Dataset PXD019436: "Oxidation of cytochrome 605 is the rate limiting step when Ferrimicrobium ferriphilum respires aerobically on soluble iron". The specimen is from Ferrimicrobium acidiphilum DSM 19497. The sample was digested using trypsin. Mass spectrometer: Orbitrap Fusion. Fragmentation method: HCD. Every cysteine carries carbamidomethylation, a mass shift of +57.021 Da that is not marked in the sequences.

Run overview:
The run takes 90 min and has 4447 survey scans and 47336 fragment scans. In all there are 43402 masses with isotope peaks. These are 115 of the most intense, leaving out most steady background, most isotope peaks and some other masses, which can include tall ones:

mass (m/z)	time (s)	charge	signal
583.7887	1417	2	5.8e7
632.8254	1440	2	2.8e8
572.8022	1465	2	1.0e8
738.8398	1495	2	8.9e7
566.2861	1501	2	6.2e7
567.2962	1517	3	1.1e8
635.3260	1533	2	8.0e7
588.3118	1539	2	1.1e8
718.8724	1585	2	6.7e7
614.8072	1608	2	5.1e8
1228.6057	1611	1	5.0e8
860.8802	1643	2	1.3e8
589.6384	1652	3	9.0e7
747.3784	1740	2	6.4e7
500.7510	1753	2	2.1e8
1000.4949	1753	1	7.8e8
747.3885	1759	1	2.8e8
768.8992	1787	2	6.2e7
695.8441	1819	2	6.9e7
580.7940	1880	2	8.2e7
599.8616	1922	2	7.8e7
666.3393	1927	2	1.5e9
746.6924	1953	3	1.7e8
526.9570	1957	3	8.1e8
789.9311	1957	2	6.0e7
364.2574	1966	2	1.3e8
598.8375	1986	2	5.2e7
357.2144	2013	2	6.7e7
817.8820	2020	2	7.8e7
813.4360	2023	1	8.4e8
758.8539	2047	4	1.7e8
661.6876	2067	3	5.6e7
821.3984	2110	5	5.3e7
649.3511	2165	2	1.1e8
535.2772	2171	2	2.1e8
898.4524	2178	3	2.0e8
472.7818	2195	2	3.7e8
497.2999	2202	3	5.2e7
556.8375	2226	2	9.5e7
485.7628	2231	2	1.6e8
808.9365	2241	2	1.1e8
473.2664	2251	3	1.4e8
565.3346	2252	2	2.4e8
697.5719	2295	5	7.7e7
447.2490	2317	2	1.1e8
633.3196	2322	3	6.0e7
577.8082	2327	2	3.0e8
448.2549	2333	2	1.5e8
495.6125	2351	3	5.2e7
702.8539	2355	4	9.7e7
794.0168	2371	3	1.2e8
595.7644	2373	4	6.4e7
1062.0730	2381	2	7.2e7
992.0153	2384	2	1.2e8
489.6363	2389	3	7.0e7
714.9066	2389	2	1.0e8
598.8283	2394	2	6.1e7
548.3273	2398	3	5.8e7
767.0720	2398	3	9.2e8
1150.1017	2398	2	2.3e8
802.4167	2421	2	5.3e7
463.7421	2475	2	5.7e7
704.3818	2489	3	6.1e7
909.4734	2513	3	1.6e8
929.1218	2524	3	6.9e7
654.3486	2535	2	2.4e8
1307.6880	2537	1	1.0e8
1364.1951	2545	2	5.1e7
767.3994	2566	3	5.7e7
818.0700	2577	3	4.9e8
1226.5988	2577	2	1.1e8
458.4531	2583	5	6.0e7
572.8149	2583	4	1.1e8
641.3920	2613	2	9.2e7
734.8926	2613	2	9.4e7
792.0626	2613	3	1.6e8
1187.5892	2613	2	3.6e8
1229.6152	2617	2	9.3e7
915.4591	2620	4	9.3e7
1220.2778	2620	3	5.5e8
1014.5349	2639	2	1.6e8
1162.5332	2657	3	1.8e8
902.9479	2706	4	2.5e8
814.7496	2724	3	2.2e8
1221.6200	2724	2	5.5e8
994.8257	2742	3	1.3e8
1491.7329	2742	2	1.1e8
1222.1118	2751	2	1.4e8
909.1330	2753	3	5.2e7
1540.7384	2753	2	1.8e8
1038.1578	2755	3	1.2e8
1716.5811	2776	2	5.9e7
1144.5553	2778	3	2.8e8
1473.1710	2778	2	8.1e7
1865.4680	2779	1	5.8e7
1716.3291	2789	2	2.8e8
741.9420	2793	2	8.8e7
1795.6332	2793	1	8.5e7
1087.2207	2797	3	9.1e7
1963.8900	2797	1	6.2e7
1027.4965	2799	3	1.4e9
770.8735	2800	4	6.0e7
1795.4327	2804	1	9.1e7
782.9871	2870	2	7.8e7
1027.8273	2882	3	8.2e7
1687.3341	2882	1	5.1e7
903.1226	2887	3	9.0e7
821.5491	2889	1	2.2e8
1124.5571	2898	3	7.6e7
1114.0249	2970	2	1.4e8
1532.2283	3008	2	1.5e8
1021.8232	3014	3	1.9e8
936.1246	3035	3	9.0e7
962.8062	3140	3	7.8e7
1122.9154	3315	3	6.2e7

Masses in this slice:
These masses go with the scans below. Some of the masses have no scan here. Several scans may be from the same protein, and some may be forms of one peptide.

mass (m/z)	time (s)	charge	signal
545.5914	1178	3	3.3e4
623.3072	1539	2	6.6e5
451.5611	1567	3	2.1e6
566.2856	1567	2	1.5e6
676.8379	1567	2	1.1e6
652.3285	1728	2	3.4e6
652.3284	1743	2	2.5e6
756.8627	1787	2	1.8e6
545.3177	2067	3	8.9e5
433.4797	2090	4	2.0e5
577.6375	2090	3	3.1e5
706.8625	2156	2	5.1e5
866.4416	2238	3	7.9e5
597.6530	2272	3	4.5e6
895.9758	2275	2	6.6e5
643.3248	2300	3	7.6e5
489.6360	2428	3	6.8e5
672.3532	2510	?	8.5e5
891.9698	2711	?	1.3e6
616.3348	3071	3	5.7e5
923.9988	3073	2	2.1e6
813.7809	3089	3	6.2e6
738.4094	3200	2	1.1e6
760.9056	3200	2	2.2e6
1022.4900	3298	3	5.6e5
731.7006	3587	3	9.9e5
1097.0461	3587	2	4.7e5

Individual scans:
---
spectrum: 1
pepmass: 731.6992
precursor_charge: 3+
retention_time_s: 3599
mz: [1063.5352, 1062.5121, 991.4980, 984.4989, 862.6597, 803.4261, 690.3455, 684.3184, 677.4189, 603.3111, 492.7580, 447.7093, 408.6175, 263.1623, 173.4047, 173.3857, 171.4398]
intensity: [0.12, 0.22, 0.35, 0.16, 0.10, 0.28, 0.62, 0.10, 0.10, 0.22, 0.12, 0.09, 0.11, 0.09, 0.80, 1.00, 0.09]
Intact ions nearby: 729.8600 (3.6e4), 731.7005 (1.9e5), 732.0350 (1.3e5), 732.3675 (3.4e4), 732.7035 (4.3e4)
Proposed sequence: LNDASLAIDAFAGMLSAIEDR
Estimated confidence: highly likely
Source protein: DUF1844 domain-containing protein (FEAC_19340, A0A0D8FTR5)
Peak labels: 690.35 (y6) | 991.50 (y9) | 803.43 (y7) | 1062.51 (y10) | 603.31 (y5) | 984.50 (b10)

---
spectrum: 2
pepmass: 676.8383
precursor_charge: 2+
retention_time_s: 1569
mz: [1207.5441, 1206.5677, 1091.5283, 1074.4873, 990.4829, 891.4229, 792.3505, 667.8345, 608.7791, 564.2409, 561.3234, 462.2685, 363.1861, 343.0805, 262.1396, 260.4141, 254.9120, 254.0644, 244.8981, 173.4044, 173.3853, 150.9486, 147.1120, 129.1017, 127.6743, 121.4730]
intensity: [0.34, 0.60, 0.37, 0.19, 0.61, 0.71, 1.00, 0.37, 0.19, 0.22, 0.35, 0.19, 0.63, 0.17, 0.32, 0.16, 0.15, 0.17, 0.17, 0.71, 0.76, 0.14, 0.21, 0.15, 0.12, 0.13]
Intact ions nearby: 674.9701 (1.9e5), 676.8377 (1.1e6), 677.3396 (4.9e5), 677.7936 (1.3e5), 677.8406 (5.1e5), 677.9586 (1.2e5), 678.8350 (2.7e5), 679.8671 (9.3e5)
Proposed sequence: YREDLDVVTDK
Estimated confidence: almost certain
Source protein: AAA domain (Dynein-like subfamily) (FEAC_10670, A0A0D8FXY4)
Peak labels: 792.35 (b6) | 891.42 (b7) | 363.19 (y3) | 990.48 (b8) | 1206.57 (b10) | 667.83 (parent-H2O(2+)) | 1091.53 (b9) | 561.32 (y5) | 262.14 (y2) | 564.24 (b4) | 147.11 (y1) | 129.10 (y1-H2O)

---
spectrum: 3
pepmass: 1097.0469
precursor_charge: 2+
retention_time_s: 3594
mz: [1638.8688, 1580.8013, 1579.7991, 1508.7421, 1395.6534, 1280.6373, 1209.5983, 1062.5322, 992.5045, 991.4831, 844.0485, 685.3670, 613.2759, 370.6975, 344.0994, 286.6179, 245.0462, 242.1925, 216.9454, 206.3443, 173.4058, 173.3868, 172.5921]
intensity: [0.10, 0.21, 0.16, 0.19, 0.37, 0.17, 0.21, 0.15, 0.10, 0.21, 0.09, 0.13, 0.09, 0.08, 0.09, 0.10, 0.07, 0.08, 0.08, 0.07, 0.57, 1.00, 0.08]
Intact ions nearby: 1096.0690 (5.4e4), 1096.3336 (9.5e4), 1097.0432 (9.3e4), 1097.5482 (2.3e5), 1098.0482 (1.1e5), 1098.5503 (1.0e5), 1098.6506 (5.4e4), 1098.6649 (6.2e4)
Proposed sequence: LNDASLAIDAFAGMLSAIEDR
Estimated confidence: highly likely
Source protein: DUF1844 domain-containing protein (FEAC_19340, A0A0D8FTR5)
Peak labels: 1395.65 (y13) | 1209.60 (y11) | 1580.80 (y15 isotope) | 991.48 (y9) | 1508.74 (y14) | 1280.64 (y12) | 1579.80 (y15) | 1062.53 (y10)

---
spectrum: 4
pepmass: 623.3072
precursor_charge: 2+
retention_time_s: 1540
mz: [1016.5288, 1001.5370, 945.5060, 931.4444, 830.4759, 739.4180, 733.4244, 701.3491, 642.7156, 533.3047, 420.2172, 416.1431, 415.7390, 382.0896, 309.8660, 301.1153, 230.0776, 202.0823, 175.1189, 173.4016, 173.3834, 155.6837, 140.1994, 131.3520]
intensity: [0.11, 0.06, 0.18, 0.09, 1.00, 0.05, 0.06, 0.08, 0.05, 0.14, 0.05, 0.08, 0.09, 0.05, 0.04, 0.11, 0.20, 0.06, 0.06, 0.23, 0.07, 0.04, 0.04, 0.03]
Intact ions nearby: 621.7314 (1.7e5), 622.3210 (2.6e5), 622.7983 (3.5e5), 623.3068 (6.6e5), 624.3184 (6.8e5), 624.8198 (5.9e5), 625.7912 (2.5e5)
Proposed sequence: NDADPSIISGTR
Estimated confidence: almost certain
Source protein: Ketol-acid reductoisomerase (NADP(+)) (ilvC, A0A0D8FW30)
Peak labels: 830.48 (y8) | 230.08 (b2) | 945.51 (y9) | 533.30 (y5) | 301.12 (b3) | 1016.53 (y10) | 415.74 (y8(2+)) | 416.14 (b4) | 733.42 (y7) | 202.08 (a2) | 175.12 (y1) | 420.22 (y4)

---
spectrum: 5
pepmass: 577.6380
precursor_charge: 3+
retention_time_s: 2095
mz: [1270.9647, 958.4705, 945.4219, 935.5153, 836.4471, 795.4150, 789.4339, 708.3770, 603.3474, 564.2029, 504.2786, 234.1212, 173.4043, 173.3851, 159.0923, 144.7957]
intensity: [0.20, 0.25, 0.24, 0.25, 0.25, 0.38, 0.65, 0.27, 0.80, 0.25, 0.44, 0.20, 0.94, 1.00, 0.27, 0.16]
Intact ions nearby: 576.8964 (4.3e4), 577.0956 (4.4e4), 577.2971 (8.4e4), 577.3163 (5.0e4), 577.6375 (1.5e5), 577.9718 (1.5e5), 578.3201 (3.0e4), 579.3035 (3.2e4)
Proposed sequence: KHSGTLGNFWVDTIR
Estimated confidence: highly likely
Source protein: Potassium-transporting ATPase potassium-binding subunit (kdpA2, A0A0D8FVZ9)
Peak labels: 603.35 (y5) | 789.43 (y6) | 504.28 (y4) | 795.42 (b8) | 159.09 (W immonium)

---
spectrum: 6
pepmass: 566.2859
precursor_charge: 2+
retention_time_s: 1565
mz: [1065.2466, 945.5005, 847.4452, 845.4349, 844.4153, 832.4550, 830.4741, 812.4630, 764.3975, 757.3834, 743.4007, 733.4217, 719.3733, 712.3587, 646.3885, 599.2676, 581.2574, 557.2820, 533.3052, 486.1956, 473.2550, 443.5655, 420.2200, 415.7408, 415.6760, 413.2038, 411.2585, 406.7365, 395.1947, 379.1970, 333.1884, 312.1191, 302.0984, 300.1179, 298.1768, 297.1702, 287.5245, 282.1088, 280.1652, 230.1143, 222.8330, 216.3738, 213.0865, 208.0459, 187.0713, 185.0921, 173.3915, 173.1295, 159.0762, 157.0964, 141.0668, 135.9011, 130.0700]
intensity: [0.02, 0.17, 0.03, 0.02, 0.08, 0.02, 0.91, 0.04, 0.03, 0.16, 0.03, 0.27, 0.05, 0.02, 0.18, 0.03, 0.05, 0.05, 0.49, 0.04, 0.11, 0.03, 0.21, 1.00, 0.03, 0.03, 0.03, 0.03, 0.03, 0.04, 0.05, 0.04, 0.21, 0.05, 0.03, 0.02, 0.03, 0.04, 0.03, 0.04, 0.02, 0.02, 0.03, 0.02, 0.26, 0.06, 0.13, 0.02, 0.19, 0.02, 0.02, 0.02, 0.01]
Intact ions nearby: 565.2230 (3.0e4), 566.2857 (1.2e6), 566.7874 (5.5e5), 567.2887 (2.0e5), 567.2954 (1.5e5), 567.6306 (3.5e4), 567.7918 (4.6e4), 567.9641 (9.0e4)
Compared with scan 4, the neutral mass is about 114.04 Da lighter. Recurring here: that scan's y4, y5, y7, y8, y8(2+) and y9. Shifted by that mass: scan 4's b3 to 187.07 (b2 here), b4 to 302.10 (b3 here).
Proposed sequence: DADPSIISGTR
Estimated confidence: almost certain
Source protein: Ketol-acid reductoisomerase (NADP(+)) (ilvC, A0A0D8FW30)
Peak labels: 415.74 (y8(2+)) | 830.47 (y8) | 533.31 (y5) | 733.42 (y7) | 187.07 (b2) | 302.10 (b3) | 420.22 (y4) | 159.08 (a2) | 646.39 (y6) | 945.50 (y9) | 473.26 (y9(2+)) | 185.09 (int(PS)) | 581.26 (b6-H2O) | 557.28 (parent-H2O(2+)) | 300.12 (int(DPS)) | 333.19 (y3) | 282.11 (int(DPS-H2O)) | 812.46 (y8-H2O) | 406.74 (y8-H2O(2+)) | 280.17 (int(PSI-H2O)) | 298.18 (int(PSI)) | 599.27 (b6) | 213.09 (int(DP)) | 411.26 (int(PSII)) | 413.20 (int(DPSI)) | 712.36 (b7) | 157.10 (int(PS-CO))

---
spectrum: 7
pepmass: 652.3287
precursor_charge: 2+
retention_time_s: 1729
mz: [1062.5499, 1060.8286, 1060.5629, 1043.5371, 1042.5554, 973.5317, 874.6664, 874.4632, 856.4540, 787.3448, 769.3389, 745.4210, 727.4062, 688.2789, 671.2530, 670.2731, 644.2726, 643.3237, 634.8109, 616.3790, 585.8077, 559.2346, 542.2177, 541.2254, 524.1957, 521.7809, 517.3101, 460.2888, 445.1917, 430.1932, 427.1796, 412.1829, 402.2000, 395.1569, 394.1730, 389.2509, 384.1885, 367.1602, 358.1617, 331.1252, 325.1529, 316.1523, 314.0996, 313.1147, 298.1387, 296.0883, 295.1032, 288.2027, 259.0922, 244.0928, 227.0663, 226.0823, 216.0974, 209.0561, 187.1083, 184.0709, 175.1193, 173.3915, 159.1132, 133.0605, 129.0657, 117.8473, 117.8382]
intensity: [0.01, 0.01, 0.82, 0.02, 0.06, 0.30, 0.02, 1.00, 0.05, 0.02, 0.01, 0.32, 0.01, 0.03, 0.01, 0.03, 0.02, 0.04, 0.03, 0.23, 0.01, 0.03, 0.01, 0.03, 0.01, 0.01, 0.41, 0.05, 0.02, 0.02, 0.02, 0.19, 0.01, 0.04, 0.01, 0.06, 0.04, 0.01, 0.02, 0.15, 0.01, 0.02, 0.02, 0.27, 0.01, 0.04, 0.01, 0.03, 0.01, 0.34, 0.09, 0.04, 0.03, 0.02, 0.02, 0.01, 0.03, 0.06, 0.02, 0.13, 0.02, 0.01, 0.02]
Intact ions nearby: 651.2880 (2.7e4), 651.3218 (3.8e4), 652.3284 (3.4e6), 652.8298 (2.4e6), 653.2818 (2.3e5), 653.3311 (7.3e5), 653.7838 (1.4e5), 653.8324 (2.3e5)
Proposed sequence: DQSVEQ(deam)VGATLR
Estimated confidence: almost certain
Source protein: Ketol-acid reductoisomerase (NADP(+)) (ilvC, A0A0D8FW30)
Peak labels: 874.46 (y8) | 1060.56 (y10) | 517.31 (y5) | 244.09 (b2) | 745.42 (y7) | 973.53 (y9) | 313.11 (b3-H2O) | 616.38 (y6) | 412.18 (b4-H2O) | 331.13 (b3) | 227.07 (b2-NH3) | 389.25 (y3) | 1042.56 (y10-H2O) | 460.29 (y4) | 856.45 (y8-H2O) | 226.08 (b2-H2O) | 643.32 (parent-H2O(2+)) | 559.23 (b5) | 175.12 (y1) | 688.28 (b6) | 670.27 (b6-H2O) | 541.23 (b5-H2O) | 216.10 (a2) | 288.20 (y2) | 314.10 (b3-NH3) | 445.19 (int(SVEQ(deam))) | 430.19 (b4) | 187.11 (int(SV)) | 159.11 (int(SV-CO)) | 1043.54 (y10-NH3) | 358.16 (int(VEQ(deam))) | 316.15 (int(SVE)) | 787.34 (b7) | 129.07 (int(GA)) | 402.20 (a4) | 259.09 (int(EQ(deam))) | 769.34 (b7-H2O) | 585.81 (y11-H2O(2+)) | 727.41 (y7-H2O) | 298.14 (int(SVE-H2O)) | 671.25 (b6-NH3) | 521.78 (y10-H2O(2+))

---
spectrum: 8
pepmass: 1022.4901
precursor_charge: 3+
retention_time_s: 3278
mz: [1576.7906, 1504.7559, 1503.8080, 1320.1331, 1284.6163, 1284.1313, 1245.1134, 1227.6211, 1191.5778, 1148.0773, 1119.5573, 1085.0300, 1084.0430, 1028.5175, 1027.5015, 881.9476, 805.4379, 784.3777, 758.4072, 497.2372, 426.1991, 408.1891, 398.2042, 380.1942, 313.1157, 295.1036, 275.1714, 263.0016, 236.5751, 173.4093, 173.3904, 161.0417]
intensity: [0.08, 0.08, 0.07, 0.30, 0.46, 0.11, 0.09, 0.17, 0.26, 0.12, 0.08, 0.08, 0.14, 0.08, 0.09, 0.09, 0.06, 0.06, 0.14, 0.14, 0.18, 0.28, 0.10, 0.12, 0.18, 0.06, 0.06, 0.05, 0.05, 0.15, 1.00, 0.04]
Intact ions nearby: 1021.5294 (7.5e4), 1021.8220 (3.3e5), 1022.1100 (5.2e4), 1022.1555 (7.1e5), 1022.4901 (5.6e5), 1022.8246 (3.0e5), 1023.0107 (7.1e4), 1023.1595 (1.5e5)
Proposed sequence: no peptide assigned

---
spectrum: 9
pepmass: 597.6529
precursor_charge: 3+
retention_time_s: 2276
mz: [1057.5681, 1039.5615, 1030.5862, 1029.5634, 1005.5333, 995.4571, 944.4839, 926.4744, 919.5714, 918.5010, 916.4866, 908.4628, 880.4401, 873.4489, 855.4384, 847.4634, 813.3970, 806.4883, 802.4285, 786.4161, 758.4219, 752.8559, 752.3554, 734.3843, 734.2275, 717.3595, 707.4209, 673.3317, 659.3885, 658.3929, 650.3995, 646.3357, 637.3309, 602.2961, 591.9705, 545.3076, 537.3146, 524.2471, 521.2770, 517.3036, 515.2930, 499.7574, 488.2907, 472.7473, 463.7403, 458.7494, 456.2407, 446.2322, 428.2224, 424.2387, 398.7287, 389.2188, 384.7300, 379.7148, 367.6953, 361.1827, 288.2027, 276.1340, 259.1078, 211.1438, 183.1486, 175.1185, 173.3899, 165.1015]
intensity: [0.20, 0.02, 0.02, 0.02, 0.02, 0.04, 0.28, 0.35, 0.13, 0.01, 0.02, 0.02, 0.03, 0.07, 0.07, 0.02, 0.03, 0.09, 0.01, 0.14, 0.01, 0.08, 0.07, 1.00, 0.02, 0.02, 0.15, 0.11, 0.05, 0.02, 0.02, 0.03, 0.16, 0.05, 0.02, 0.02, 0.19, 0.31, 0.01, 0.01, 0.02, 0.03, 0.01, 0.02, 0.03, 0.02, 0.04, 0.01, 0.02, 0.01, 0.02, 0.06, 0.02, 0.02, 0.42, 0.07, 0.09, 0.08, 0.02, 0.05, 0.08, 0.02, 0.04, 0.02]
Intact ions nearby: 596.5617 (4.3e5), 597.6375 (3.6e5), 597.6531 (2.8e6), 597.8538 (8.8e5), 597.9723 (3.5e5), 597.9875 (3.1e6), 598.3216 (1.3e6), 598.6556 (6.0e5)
Proposed sequence: STYLHAISALPLYGQ(deam)R
Estimated confidence: almost certain
Source protein: Long-chain-fatty-acid--CoA ligase (FEAC_23600, A0A0D8FRX7)
Peak labels: 734.38 (y6) | 367.70 (y6(2+)) | 926.47 (b9-H2O) | 524.25 (y4) | 944.48 (b9) | 1057.57 (b10) | 637.33 (y5) | 786.42 (b7) | 673.33 (b6) | 183.15 (int(LP-CO)) | 873.45 (b8) | 855.44 (b8-H2O) | 361.18 (y3) | 211.14 (int(LP)) | 602.30 (b5) | 463.74 (b9-H2O(2+)) | 1005.53 (y9) | 847.46 (y7) | 175.12 (y1) | 472.75 (b9(2+)) | 428.22 (b8-H2O(2+)) | 717.36 (y6-NH3) | 591.97 (parent-NH3(3+)) | 916.49 (a9) | 1039.56 (b10-H2O) | 758.42 (a7) | 424.24 (y7(2+)) | 918.50 (y8)

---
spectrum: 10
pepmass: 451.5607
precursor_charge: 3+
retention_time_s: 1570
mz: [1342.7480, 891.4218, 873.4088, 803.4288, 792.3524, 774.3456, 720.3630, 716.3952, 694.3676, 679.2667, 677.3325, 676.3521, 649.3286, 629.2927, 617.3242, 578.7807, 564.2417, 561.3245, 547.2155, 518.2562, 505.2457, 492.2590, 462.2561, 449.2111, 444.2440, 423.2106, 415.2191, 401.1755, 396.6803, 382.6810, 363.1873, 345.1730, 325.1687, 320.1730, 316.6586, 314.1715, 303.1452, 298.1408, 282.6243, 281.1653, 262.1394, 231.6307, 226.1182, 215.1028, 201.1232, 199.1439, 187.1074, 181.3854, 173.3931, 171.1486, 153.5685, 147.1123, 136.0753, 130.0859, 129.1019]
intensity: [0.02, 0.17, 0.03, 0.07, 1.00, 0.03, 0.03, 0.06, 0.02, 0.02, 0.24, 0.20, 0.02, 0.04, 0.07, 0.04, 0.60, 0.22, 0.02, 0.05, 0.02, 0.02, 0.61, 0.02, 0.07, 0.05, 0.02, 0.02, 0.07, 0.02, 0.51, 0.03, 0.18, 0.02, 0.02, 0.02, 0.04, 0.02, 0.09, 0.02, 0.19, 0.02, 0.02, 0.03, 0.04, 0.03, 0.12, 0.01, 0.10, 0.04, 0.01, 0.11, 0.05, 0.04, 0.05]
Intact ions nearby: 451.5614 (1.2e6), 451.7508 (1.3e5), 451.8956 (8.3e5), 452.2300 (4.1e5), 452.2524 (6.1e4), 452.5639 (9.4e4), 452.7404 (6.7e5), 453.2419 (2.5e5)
The same neutral mass as scan 2, at another charge and at about the same time. Recurring here: scan 2's b4, b6, b7, y1, y2, y3 and y5.
Proposed sequence: YREDLDVVTDK
Estimated confidence: almost certain
Source protein: AAA domain (Dynein-like subfamily) (FEAC_10670, A0A0D8FXY4)
Peak labels: 792.35 (b6) | 462.26 (y4) | 564.24 (b4) | 363.19 (y3) | 677.33 (b5) | 561.32 (y5) | 676.35 (y6) | 262.14 (y2) | 891.42 (b7) | 147.11 (y1) | 282.62 (b4(2+)) | 396.68 (b6(2+)) | 444.24 (y4-H2O) | 136.08 (Y immonium) | 129.10 (y1-H2O) | 130.09 (y1-NH3) | 303.15 (b2-NH3) | 171.15 (int(VV-CO)) | 201.12 (int(VT)) | 873.41 (b7-H2O) | 215.10 (int(DV)) | 774.35 (b6-H2O) | 199.14 (int(VV)) | 345.17 (y3-H2O) | 415.22 (int(DVVT)) | 401.18 (int(RED)) | 231.63 (y4(2+)) | 547.22 (b4-NH3) | 320.17 (b2) | 281.17 (y5(2+)) | 449.21 (b3) | 314.17 (int(DVV)) | 649.33 (a5)
Looks chimeric with: VSVVDEVR, 2+, precursor 451.75. Ions: 187.11 (b2) | 518.26 (y4) | 617.32 (y5) | 716.40 (y6) | 803.43 (y7)

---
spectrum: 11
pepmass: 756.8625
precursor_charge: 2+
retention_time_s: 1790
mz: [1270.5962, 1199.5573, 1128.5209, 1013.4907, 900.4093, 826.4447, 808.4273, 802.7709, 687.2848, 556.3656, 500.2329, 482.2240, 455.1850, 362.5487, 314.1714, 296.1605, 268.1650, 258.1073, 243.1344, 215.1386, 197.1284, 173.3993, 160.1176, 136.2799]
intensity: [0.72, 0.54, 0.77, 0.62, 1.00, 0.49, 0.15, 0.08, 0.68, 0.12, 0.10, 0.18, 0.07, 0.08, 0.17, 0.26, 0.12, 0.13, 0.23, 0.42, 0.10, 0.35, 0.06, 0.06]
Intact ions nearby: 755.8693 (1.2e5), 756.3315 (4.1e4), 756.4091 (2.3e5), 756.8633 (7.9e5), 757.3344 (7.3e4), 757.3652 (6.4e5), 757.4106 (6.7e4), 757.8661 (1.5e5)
Proposed sequence: ELAADLGRPPTEDE
Estimated confidence: highly likely
Source protein: RNA polymerase sigma factor SigA (sigA, A0A0D8FTL8)
Peak labels: 900.41 (y8) | 1128.52 (y10) | 1270.60 (y12) | 687.28 (y6) | 1013.49 (y9) | 1199.56 (y11) | 826.44 (b8) | 215.14 (a2) | 296.16 (b3-H2O) | 243.13 (b2) | 482.22 (b5-H2O) | 314.17 (b3) | 808.43 (b8-H2O) | 258.11 (int(AAD)) | 500.23 (b5)

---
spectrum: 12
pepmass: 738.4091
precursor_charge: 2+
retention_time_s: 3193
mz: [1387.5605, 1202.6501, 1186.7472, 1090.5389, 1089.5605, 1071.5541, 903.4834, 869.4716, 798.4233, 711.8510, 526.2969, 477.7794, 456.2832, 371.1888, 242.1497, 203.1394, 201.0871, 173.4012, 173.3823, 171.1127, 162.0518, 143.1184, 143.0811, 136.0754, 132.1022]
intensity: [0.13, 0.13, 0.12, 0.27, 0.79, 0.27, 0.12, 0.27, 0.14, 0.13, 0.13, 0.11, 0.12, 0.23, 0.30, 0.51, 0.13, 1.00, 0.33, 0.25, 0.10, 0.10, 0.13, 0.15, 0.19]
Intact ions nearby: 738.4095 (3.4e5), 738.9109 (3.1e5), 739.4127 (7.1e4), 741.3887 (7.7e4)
Proposed sequence: GLAELGSGLAYGLAAL
Estimated confidence: almost certain
Source protein: ATP synthase subunit c (atpE, A0A0D8FYN3)
Peak labels: 1089.56 (b12) | 203.14 (y2) | 242.15 (b3) | 1071.55 (b12-H2O) | 869.47 (b10) | 171.11 (b2) | 371.19 (b4) | 132.10 (y1) | 136.08 (Y immonium) | 798.42 (b9) | 1202.65 (b13) | 201.09 (int(AE)) | 143.08 (int(AA)) | 143.12 (a2)

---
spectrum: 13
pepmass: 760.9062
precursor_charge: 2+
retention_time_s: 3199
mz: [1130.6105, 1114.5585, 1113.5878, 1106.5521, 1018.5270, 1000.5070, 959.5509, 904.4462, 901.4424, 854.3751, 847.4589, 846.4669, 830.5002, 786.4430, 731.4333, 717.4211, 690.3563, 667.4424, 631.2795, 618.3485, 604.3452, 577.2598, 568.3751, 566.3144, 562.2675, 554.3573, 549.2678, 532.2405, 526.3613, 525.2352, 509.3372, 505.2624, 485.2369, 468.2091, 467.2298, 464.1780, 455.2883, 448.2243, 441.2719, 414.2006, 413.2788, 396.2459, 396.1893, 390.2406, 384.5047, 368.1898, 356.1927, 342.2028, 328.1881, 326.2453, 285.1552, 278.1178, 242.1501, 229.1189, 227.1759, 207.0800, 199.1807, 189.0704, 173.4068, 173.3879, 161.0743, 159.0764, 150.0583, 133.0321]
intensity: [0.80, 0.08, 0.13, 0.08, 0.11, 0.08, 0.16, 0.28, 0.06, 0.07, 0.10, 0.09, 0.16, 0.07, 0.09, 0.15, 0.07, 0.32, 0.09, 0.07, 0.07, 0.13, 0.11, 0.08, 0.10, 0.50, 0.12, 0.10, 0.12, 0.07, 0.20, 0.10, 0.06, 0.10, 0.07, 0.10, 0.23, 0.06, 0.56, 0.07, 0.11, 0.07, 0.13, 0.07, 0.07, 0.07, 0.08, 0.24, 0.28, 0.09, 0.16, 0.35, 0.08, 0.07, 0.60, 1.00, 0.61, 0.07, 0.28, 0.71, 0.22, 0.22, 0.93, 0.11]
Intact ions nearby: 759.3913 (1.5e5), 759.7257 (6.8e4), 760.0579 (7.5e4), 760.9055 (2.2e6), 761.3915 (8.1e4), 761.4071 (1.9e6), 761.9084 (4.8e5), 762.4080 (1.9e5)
Proposed sequence: LIVDLLYENGLAGM
Estimated confidence: almost certain
Source protein: Ketol-acid reductoisomerase (NADP(+)) (ilvC, A0A0D8FW30)
Peak labels: 207.08 (y2) | 150.06 (y1) | 1130.61 (b10) | 199.18 (a2) | 227.18 (b2) | 441.27 (b4) | 554.36 (b5) | 278.12 (y3) | 667.44 (b6) | 328.19 (int(IVD)) | 342.20 (int(DLL)) | 830.50 (b7) | 959.55 (b8) | 285.16 (int(NGL)) | 1113.59 (b10-NH3) | 526.36 (a5) | 413.28 (a4) | 562.27 (y6) | 464.18 (int(YENG)) | 326.25 (b3) | 356.19 (int(NGLA)) | 242.15 (int(GLA)) | 390.24 (int(LLY)) | 229.12 (int(DL)) | 189.07 (y2-H2O) | 414.20 (int(ENGL)) | 854.38 (y8) | 448.22 (y5)

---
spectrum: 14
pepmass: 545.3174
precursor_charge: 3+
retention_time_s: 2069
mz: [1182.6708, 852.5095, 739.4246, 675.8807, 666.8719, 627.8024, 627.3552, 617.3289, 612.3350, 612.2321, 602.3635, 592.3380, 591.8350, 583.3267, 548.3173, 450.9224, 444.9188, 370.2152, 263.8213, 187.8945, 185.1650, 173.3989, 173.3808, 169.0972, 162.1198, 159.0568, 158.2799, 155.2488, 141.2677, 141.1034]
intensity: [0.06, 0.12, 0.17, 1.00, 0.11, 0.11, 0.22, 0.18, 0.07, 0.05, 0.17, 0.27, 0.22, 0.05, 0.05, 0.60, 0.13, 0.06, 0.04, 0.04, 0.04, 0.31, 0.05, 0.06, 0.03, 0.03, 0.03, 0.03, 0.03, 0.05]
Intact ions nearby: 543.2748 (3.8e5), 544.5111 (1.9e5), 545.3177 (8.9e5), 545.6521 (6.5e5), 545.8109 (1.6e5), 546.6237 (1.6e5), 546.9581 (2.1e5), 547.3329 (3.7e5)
Proposed sequence: LGIPASGSVIHTLNVR
Estimated confidence: highly likely
Source protein: Long-chain-fatty-acid--CoA ligase (FEAC_23600, A0A0D8FRX7)
Peak labels: 675.88 (y13(2+)) | 450.92 (y13(3+)) | 592.34 (y11(2+) isotope) | 591.84 (y11(2+)) | 627.36 (y12(2+)) | 739.42 (y6) | 602.36 (y5) | 852.51 (y7) | 666.87 (y13-H2O(2+)) | 1182.67 (y11) | 370.22 (y6(2+)) | 169.10 (int(PA)) | 548.32 (y10(2+)) | 583.33 (y11-NH3(2+)) | 141.10 (int(PA-CO))

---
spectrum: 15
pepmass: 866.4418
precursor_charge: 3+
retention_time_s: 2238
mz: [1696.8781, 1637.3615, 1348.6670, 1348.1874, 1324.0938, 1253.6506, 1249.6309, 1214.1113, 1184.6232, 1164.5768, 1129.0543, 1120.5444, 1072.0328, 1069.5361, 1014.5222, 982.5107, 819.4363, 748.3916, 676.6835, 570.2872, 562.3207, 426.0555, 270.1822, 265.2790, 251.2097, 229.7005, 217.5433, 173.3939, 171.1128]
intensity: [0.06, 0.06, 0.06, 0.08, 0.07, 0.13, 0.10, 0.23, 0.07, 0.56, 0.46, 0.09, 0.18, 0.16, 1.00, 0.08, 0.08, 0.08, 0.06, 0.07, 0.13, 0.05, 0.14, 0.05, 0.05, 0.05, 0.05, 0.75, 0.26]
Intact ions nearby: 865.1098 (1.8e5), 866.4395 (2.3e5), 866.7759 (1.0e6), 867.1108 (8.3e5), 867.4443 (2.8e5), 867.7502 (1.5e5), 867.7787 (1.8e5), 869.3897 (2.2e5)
Proposed sequence: VAVANDPQGNGHALALSYAWGIGSTK
Estimated confidence: highly likely
Source protein: Ketol-acid reductoisomerase (NADP(+)) (ilvC, A0A0D8FW30)
Peak labels: 1014.52 (y20(2+)) | 1164.58 (y23(2+)) | 1129.05 (y22(2+)) | 171.11 (b2) | 1214.11 (y24(2+)) | 1072.03 (y21(2+)) | 1069.54 (y10) | 270.18 (b3) | 1253.65 (y12) | 562.32 (y6) | 1249.63 (y25(2+)) | 1120.54 (y22-NH3(2+)) | 748.39 (y7) | 982.51 (y9) | 819.44 (y8) | 570.29 (b6)

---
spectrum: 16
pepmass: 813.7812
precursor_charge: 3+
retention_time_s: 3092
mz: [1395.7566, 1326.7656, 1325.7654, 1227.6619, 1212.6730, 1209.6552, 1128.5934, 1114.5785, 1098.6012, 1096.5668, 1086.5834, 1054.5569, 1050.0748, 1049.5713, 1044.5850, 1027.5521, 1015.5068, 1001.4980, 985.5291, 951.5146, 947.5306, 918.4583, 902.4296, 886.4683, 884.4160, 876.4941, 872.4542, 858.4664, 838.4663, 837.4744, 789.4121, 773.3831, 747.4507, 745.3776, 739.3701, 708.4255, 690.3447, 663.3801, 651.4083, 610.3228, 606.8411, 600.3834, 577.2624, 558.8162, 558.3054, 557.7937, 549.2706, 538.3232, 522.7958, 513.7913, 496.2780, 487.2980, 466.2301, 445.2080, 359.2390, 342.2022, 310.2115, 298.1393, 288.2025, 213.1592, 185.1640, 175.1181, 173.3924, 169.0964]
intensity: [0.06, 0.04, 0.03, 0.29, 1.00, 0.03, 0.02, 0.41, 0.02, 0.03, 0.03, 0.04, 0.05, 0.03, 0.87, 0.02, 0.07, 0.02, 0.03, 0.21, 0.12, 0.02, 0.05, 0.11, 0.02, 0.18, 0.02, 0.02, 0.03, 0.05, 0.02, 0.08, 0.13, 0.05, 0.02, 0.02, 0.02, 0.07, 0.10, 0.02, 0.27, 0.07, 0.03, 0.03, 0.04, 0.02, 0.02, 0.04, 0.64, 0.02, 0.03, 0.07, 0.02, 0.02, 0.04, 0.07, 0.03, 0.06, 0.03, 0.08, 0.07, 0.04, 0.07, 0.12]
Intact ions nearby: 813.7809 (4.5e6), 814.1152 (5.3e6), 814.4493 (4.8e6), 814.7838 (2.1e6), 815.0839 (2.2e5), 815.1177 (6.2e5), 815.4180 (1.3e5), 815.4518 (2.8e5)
Proposed sequence: none found

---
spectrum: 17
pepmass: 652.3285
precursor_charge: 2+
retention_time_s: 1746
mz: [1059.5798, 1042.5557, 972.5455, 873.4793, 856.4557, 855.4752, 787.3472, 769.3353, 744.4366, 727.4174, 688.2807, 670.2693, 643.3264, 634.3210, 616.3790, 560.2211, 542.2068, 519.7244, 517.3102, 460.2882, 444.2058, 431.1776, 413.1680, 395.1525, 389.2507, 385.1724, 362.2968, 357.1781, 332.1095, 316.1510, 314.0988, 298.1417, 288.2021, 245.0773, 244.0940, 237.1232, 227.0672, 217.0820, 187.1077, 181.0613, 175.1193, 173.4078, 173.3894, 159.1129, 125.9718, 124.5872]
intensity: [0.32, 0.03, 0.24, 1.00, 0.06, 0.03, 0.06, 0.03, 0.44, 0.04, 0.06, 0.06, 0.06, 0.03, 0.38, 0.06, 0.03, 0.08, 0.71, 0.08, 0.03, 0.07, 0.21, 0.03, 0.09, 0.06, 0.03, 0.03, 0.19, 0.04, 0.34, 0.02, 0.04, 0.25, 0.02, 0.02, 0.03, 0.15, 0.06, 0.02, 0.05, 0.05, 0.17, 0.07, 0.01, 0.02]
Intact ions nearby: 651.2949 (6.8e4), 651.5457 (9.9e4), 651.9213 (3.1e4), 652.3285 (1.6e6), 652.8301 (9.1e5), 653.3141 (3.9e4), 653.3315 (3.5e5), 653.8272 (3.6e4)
Same precursor as scan 7 and at about the same time. A modification may sit on another residue here, which would move the fragments between the two sites. The peaks in common include scan 7's b6, b7, y1, y2, y3, y4, y5 and y6.
Proposed sequence: DQ(deam)SVEQVGATLR
Estimated confidence: almost certain
Source protein: Ketol-acid reductoisomerase (NADP(+)) (ilvC, A0A0D8FW30)
Peak labels: 873.48 (y8) | 517.31 (y5) | 744.44 (y7) | 616.38 (y6) | 314.10 (b3-H2O) | 1059.58 (y10) | 245.08 (b2) | 972.55 (y9) | 413.17 (b4-H2O) | 332.11 (b3) | 217.08 (a2) | 389.25 (y3) | 460.29 (y4) | 431.18 (b4) | 159.11 (int(SV-CO)) | 688.28 (b6) | 856.46 (y8-NH3) | 643.33 (parent-H2O(2+)) | 187.11 (int(SV)) | 787.35 (b7) | 560.22 (b5) | 670.27 (b6-H2O) | 175.12 (y1) | 288.20 (y2) | 727.42 (y7-NH3) | 316.15 (int(Q(deam)SV)) | 769.34 (b7-H2O) | 542.21 (b5-H2O) | 1042.56 (y10-NH3) | 855.48 (y8-H2O) | 357.18 (int(VEQ)) | 444.21 (int(SVEQ)) | 227.07 (b2-H2O) | 298.14 (int(Q(deam)SV-H2O))

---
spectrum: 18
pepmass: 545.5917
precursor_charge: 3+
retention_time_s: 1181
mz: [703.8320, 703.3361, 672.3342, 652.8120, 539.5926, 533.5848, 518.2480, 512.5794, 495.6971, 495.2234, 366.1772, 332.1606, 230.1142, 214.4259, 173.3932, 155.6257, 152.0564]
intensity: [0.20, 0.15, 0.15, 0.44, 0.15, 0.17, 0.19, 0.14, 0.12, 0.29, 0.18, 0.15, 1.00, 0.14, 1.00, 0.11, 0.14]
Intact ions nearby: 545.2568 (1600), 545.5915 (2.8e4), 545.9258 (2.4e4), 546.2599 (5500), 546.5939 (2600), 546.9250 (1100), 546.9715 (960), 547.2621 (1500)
Proposed sequence: LDHEPNRTPPM(ox)TPN
Estimated confidence: more likely than not
Source protein: DUF1844 domain-containing protein (FEAC_19340, A0A0D8FTR5), if the peptide is right
Peak labels: 230.11 (y2) | 652.81 (b11(2+)) | 495.22 (b4) | 703.83 (y12(2+)) | 366.18 (b3) | 703.34 (b12(2+)) | 539.59 (parent-H2O(3+))

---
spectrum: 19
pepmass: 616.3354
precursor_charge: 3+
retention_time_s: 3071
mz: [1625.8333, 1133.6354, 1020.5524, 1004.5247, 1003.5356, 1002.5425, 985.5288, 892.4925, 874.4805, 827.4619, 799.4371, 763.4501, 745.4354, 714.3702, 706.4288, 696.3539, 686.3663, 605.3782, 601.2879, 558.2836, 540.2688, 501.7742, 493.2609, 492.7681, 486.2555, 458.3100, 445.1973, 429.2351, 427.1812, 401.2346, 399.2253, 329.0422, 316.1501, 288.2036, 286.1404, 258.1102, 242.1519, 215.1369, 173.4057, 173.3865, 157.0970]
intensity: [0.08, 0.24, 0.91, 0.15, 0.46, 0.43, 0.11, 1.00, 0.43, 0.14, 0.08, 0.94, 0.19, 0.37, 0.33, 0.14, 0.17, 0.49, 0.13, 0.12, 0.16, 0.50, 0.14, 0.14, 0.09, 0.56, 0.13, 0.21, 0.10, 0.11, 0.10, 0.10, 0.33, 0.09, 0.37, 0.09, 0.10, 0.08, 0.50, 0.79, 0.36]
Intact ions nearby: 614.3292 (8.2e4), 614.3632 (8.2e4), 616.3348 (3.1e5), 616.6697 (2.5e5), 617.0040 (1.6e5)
Proposed sequence: GVELSDLIQEGTFGLIR
Estimated confidence: almost certain
Source protein: RNA polymerase sigma factor SigA (sigA, A0A0D8FTL8)
Peak labels: 892.49 (y8) | 763.45 (y7) | 1020.55 (y9) | 458.31 (y4) | 501.77 (y9-H2O(2+)) | 605.38 (y5) | 1002.54 (y9-H2O) | 874.48 (y8-H2O) | 286.14 (b3) | 714.37 (b7) | 157.10 (b2) | 316.15 (int(LSD)) | 706.43 (y6) | 1133.64 (y10) | 429.24 (int(VELS)) | 745.44 (y7-H2O) | 827.46 (b8) | 696.35 (b7-H2O) | 445.20 (int(ELSD)) | 601.29 (b6) | 242.15 (int(IQ)) | 399.23 (b4) | 486.26 (b5) | 258.11 (int(QE)) | 288.20 (y2)

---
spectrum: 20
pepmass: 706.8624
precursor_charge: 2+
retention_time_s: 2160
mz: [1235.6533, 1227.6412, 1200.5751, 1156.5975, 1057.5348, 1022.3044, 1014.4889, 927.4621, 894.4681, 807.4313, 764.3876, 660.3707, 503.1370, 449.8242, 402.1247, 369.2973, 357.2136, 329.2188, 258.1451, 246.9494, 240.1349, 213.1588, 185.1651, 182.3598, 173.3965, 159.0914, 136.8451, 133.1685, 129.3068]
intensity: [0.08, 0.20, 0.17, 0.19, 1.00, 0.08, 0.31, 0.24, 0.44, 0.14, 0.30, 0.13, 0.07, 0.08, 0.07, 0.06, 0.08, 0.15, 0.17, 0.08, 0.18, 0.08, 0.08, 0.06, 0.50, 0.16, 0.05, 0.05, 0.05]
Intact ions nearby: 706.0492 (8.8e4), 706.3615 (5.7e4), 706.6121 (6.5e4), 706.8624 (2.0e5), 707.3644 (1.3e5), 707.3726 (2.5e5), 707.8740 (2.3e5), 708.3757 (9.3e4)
Proposed sequence: VLWSYGTLGSSSR
Estimated confidence: highly likely
Source protein: Oxygen sensor protein DosP (dosP, A0A0D8FRP7)
Peak labels: 1014.49 (y10) | 764.39 (y8) | 927.46 (y9) | 240.13 (int(LGS-H2O)) | 1200.58 (y11) | 258.15 (int(LGS)) | 159.09 (W immonium) | 213.16 (b2) | 185.17 (a2)

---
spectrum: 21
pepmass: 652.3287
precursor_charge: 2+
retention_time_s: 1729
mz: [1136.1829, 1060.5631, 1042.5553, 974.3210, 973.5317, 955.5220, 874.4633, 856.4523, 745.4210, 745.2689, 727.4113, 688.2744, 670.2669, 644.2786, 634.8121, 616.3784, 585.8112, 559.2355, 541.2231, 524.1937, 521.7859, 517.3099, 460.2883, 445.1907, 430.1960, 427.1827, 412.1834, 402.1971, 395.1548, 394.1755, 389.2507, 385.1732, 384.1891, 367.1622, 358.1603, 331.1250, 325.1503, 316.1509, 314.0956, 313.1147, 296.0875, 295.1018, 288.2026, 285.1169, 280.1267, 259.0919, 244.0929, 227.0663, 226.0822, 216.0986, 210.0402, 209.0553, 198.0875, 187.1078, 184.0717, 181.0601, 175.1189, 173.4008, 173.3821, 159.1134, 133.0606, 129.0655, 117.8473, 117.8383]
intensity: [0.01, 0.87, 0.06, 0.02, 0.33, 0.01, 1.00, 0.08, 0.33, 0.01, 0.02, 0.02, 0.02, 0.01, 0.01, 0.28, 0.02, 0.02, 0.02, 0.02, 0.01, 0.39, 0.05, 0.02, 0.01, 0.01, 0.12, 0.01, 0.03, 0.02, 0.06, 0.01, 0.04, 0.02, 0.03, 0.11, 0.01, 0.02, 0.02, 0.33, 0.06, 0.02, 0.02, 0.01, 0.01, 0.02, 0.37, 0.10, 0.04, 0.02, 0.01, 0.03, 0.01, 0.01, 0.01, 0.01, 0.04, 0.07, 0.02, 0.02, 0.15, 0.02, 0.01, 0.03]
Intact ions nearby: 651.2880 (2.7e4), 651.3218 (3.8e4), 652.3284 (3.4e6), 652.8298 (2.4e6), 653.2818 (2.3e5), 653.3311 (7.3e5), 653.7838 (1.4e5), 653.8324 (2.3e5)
The same precursor as scan 7 and at about the same time. Shared peaks include scan 7's y3, y4, y5, y6, y7, y8, y9 and y10.
Proposed sequence: DQSVEQ(deam)VGATLR
Estimated confidence: almost certain
Source protein: Ketol-acid reductoisomerase (NADP(+)) (ilvC, A0A0D8FW30)
Peak labels: 874.46 (y8) | 1060.56 (y10) | 517.31 (y5) | 244.09 (b2) | 973.53 (y9) | 745.42 (y7) | 313.11 (b3-H2O) | 616.38 (y6) | 412.18 (b4-H2O) | 331.13 (b3) | 227.07 (b2-NH3) | 856.45 (y8-H2O) | 389.25 (y3) | 1042.56 (y10-H2O) | 460.29 (y4) | 226.08 (b2-H2O) | 175.12 (y1) | 358.16 (int(VEQ(deam))) | 559.24 (b5) | 727.41 (y7-H2O) | 314.10 (b3-NH3) | 688.27 (b6) | 288.20 (y2) | 159.11 (int(SV-CO)) | 670.27 (b6-H2O) | 216.10 (a2) | 445.19 (int(SVEQ(deam))) | 259.09 (int(EQ(deam))) | 129.07 (int(GA)) | 541.22 (b5-H2O) | 585.81 (y11-H2O(2+)) | 316.15 (int(SVE)) | 955.52 (y9-H2O) | 187.11 (int(SV)) | 430.20 (b4) | 402.20 (a4)

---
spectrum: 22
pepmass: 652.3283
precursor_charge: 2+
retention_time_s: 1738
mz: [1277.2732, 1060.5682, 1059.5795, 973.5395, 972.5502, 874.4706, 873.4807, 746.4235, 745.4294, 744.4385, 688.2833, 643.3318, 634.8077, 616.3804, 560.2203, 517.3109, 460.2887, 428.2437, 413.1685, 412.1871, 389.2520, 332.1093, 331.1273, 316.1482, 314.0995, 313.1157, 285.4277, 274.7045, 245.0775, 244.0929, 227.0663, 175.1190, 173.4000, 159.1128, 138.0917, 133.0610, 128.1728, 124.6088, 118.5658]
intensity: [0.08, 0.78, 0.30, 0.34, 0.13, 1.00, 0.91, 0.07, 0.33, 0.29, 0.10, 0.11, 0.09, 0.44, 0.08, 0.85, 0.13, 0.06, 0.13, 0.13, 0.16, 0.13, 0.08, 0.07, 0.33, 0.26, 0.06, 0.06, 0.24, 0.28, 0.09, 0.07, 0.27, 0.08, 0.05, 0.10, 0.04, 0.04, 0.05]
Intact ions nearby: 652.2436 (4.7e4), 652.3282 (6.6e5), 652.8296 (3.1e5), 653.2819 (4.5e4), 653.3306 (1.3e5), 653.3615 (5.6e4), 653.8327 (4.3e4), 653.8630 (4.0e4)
The same precursor as scan 17 and at about the same time. Recurring here: scan 17's y3, y4, y5, y6, y7, y8, y9 and y10.
Proposed sequence: DQ(deam)SVEQVGATLR
Estimated confidence: more likely than not
Source protein: Ketol-acid reductoisomerase (NADP(+)) (ilvC, A0A0D8FW30), if the peptide is right
Peak labels: 873.48 (y8) | 517.31 (y5) | 616.38 (y6) | 314.10 (b3-H2O) | 1059.58 (y10) | 744.44 (y7) | 245.08 (b2) | 389.25 (y3) | 413.17 (b4-H2O) | 332.11 (b3) | 460.29 (y4) | 972.55 (y9) | 688.28 (b6) | 227.07 (b2-H2O) | 560.22 (b5) | 175.12 (y1) | 428.24 (y8-H2O(2+))

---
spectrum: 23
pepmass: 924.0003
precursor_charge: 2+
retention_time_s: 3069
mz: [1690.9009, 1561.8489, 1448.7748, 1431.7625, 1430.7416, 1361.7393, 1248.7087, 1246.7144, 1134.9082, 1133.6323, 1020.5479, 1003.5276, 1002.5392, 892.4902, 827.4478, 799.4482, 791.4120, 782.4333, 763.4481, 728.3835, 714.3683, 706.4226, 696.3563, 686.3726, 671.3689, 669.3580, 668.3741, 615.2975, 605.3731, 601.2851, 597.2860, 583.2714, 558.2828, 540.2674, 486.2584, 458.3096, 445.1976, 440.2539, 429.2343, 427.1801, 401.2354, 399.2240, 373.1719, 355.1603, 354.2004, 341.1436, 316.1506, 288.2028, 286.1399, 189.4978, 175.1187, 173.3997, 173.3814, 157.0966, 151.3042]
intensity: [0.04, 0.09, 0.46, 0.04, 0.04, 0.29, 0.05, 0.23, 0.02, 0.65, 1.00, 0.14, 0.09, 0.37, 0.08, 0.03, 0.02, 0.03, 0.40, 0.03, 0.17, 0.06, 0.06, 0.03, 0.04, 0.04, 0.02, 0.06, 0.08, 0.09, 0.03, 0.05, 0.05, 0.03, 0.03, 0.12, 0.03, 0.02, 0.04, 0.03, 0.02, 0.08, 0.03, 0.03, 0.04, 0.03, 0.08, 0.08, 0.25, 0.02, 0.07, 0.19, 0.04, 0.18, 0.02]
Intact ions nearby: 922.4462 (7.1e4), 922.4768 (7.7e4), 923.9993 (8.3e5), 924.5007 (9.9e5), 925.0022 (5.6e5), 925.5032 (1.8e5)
The same neutral mass as scan 19, at another charge and at about the same time. Recurring here: that scan's y2, y4, y5, y6, y7, y8, y9 and y10.
Proposed sequence: GVELSDLIQEGTFGLIR
Estimated confidence: almost certain
Source protein: RNA polymerase sigma factor SigA (sigA, A0A0D8FTL8)
Peak labels: 1020.55 (y9) | 1133.63 (y10) | 1448.77 (y13) | 763.45 (y7) | 892.49 (y8) | 1361.74 (y12) | 286.14 (b3) | 1246.71 (y11) | 157.10 (b2) | 714.37 (b7) | 1003.53 (y9-NH3) | 458.31 (y4) | 601.29 (b6) | 1561.85 (y14) | 1002.54 (y9-H2O) | 605.37 (y5) | 399.22 (b4) | 827.45 (b8) | 316.15 (int(LSD)) | 288.20 (y2) | 175.12 (y1) | 706.42 (y6) | 696.36 (b7-H2O) | 583.27 (b6-H2O) | 429.23 (int(VELS)) | 1431.76 (y13-NH3) | 1690.90 (y15) | 686.37 (a7) | 486.26 (b5)

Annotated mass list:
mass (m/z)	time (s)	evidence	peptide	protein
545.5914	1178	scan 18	LDHEPNRTPPM(ox)TPN (uncertain)	DUF1844 domain-containing protein (A0A0D8FTR5), if the peptide is right
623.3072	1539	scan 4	NDADPSIISGTR	ilvC
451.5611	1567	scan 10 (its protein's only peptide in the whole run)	YREDLDVVTDK	AAA domain (Dynein-like subfamily) (A0A0D8FXY4) (rests on one peptide)
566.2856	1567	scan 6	DADPSIISGTR	ilvC
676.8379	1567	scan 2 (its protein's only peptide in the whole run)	YREDLDVVTDK	AAA domain (Dynein-like subfamily) (A0A0D8FXY4) (rests on one peptide)
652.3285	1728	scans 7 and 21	DQSVEQ(deam)VGATLR	ilvC
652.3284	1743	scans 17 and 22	DQ(deam)SVEQVGATLR	ilvC
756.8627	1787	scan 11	ELAADLGRPPTEDE	sigA
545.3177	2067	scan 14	LGIPASGSVIHTLNVR	Long-chain-fatty-acid--CoA ligase (A0A0D8FRX7)
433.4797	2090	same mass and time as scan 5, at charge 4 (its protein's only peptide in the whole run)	KHSGTLGNFWVDTIR	kdpA2 (rests on one peptide)
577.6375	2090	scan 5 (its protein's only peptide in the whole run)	KHSGTLGNFWVDTIR	kdpA2 (rests on one peptide)
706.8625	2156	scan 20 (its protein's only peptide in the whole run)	VLWSYGTLGSSSR	dosP (rests on one peptide)
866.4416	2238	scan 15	VAVANDPQGNGHALALSYAWGIGSTK	ilvC
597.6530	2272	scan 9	STYLHAISALPLYGQ(deam)R	Long-chain-fatty-acid--CoA ligase (A0A0D8FRX7)
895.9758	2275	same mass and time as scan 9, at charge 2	STYLHAISALPLYGQ(deam)R	Long-chain-fatty-acid--CoA ligase (A0A0D8FRX7)
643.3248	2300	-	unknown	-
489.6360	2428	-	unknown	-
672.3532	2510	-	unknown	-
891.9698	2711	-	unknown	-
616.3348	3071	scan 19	GVELSDLIQEGTFGLIR	sigA
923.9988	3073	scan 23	GVELSDLIQEGTFGLIR	sigA
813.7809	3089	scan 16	unknown	-
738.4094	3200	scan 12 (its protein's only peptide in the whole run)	GLAELGSGLAYGLAAL	atpE (rests on one peptide)
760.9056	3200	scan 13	LIVDLLYENGLAGM	ilvC
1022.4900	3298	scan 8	unknown	-
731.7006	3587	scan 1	LNDASLAIDAFAGMLSAIEDR	DUF1844 domain-containing protein (A0A0D8FTR5)
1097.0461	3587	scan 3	LNDASLAIDAFAGMLSAIEDR	DUF1844 domain-containing protein (A0A0D8FTR5)

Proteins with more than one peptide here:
- Scans 4, 6, 7, 13, 15, 17 and 21: 5 peptides of Ketol-acid reductoisomerase (NADP(+)) (ilvC, A0A0D8FW30). These scans cover residues 8-19, 151-176, 234-247 and 311-322 of its 340 residues. Scan 22 may belong here too.
- Scans 9 and 14: 2 peptides of Long-chain-fatty-acid--CoA ligase (FEAC_23600, A0A0D8FRX7). These scans cover residues 83-98 and 206-221 of its 557 residues.
- Scans 11, 19 and 23: 2 peptides of RNA polymerase sigma factor SigA (sigA, A0A0D8FTL8). These scans cover residues 93-109 and 164-177 of its 303 residues.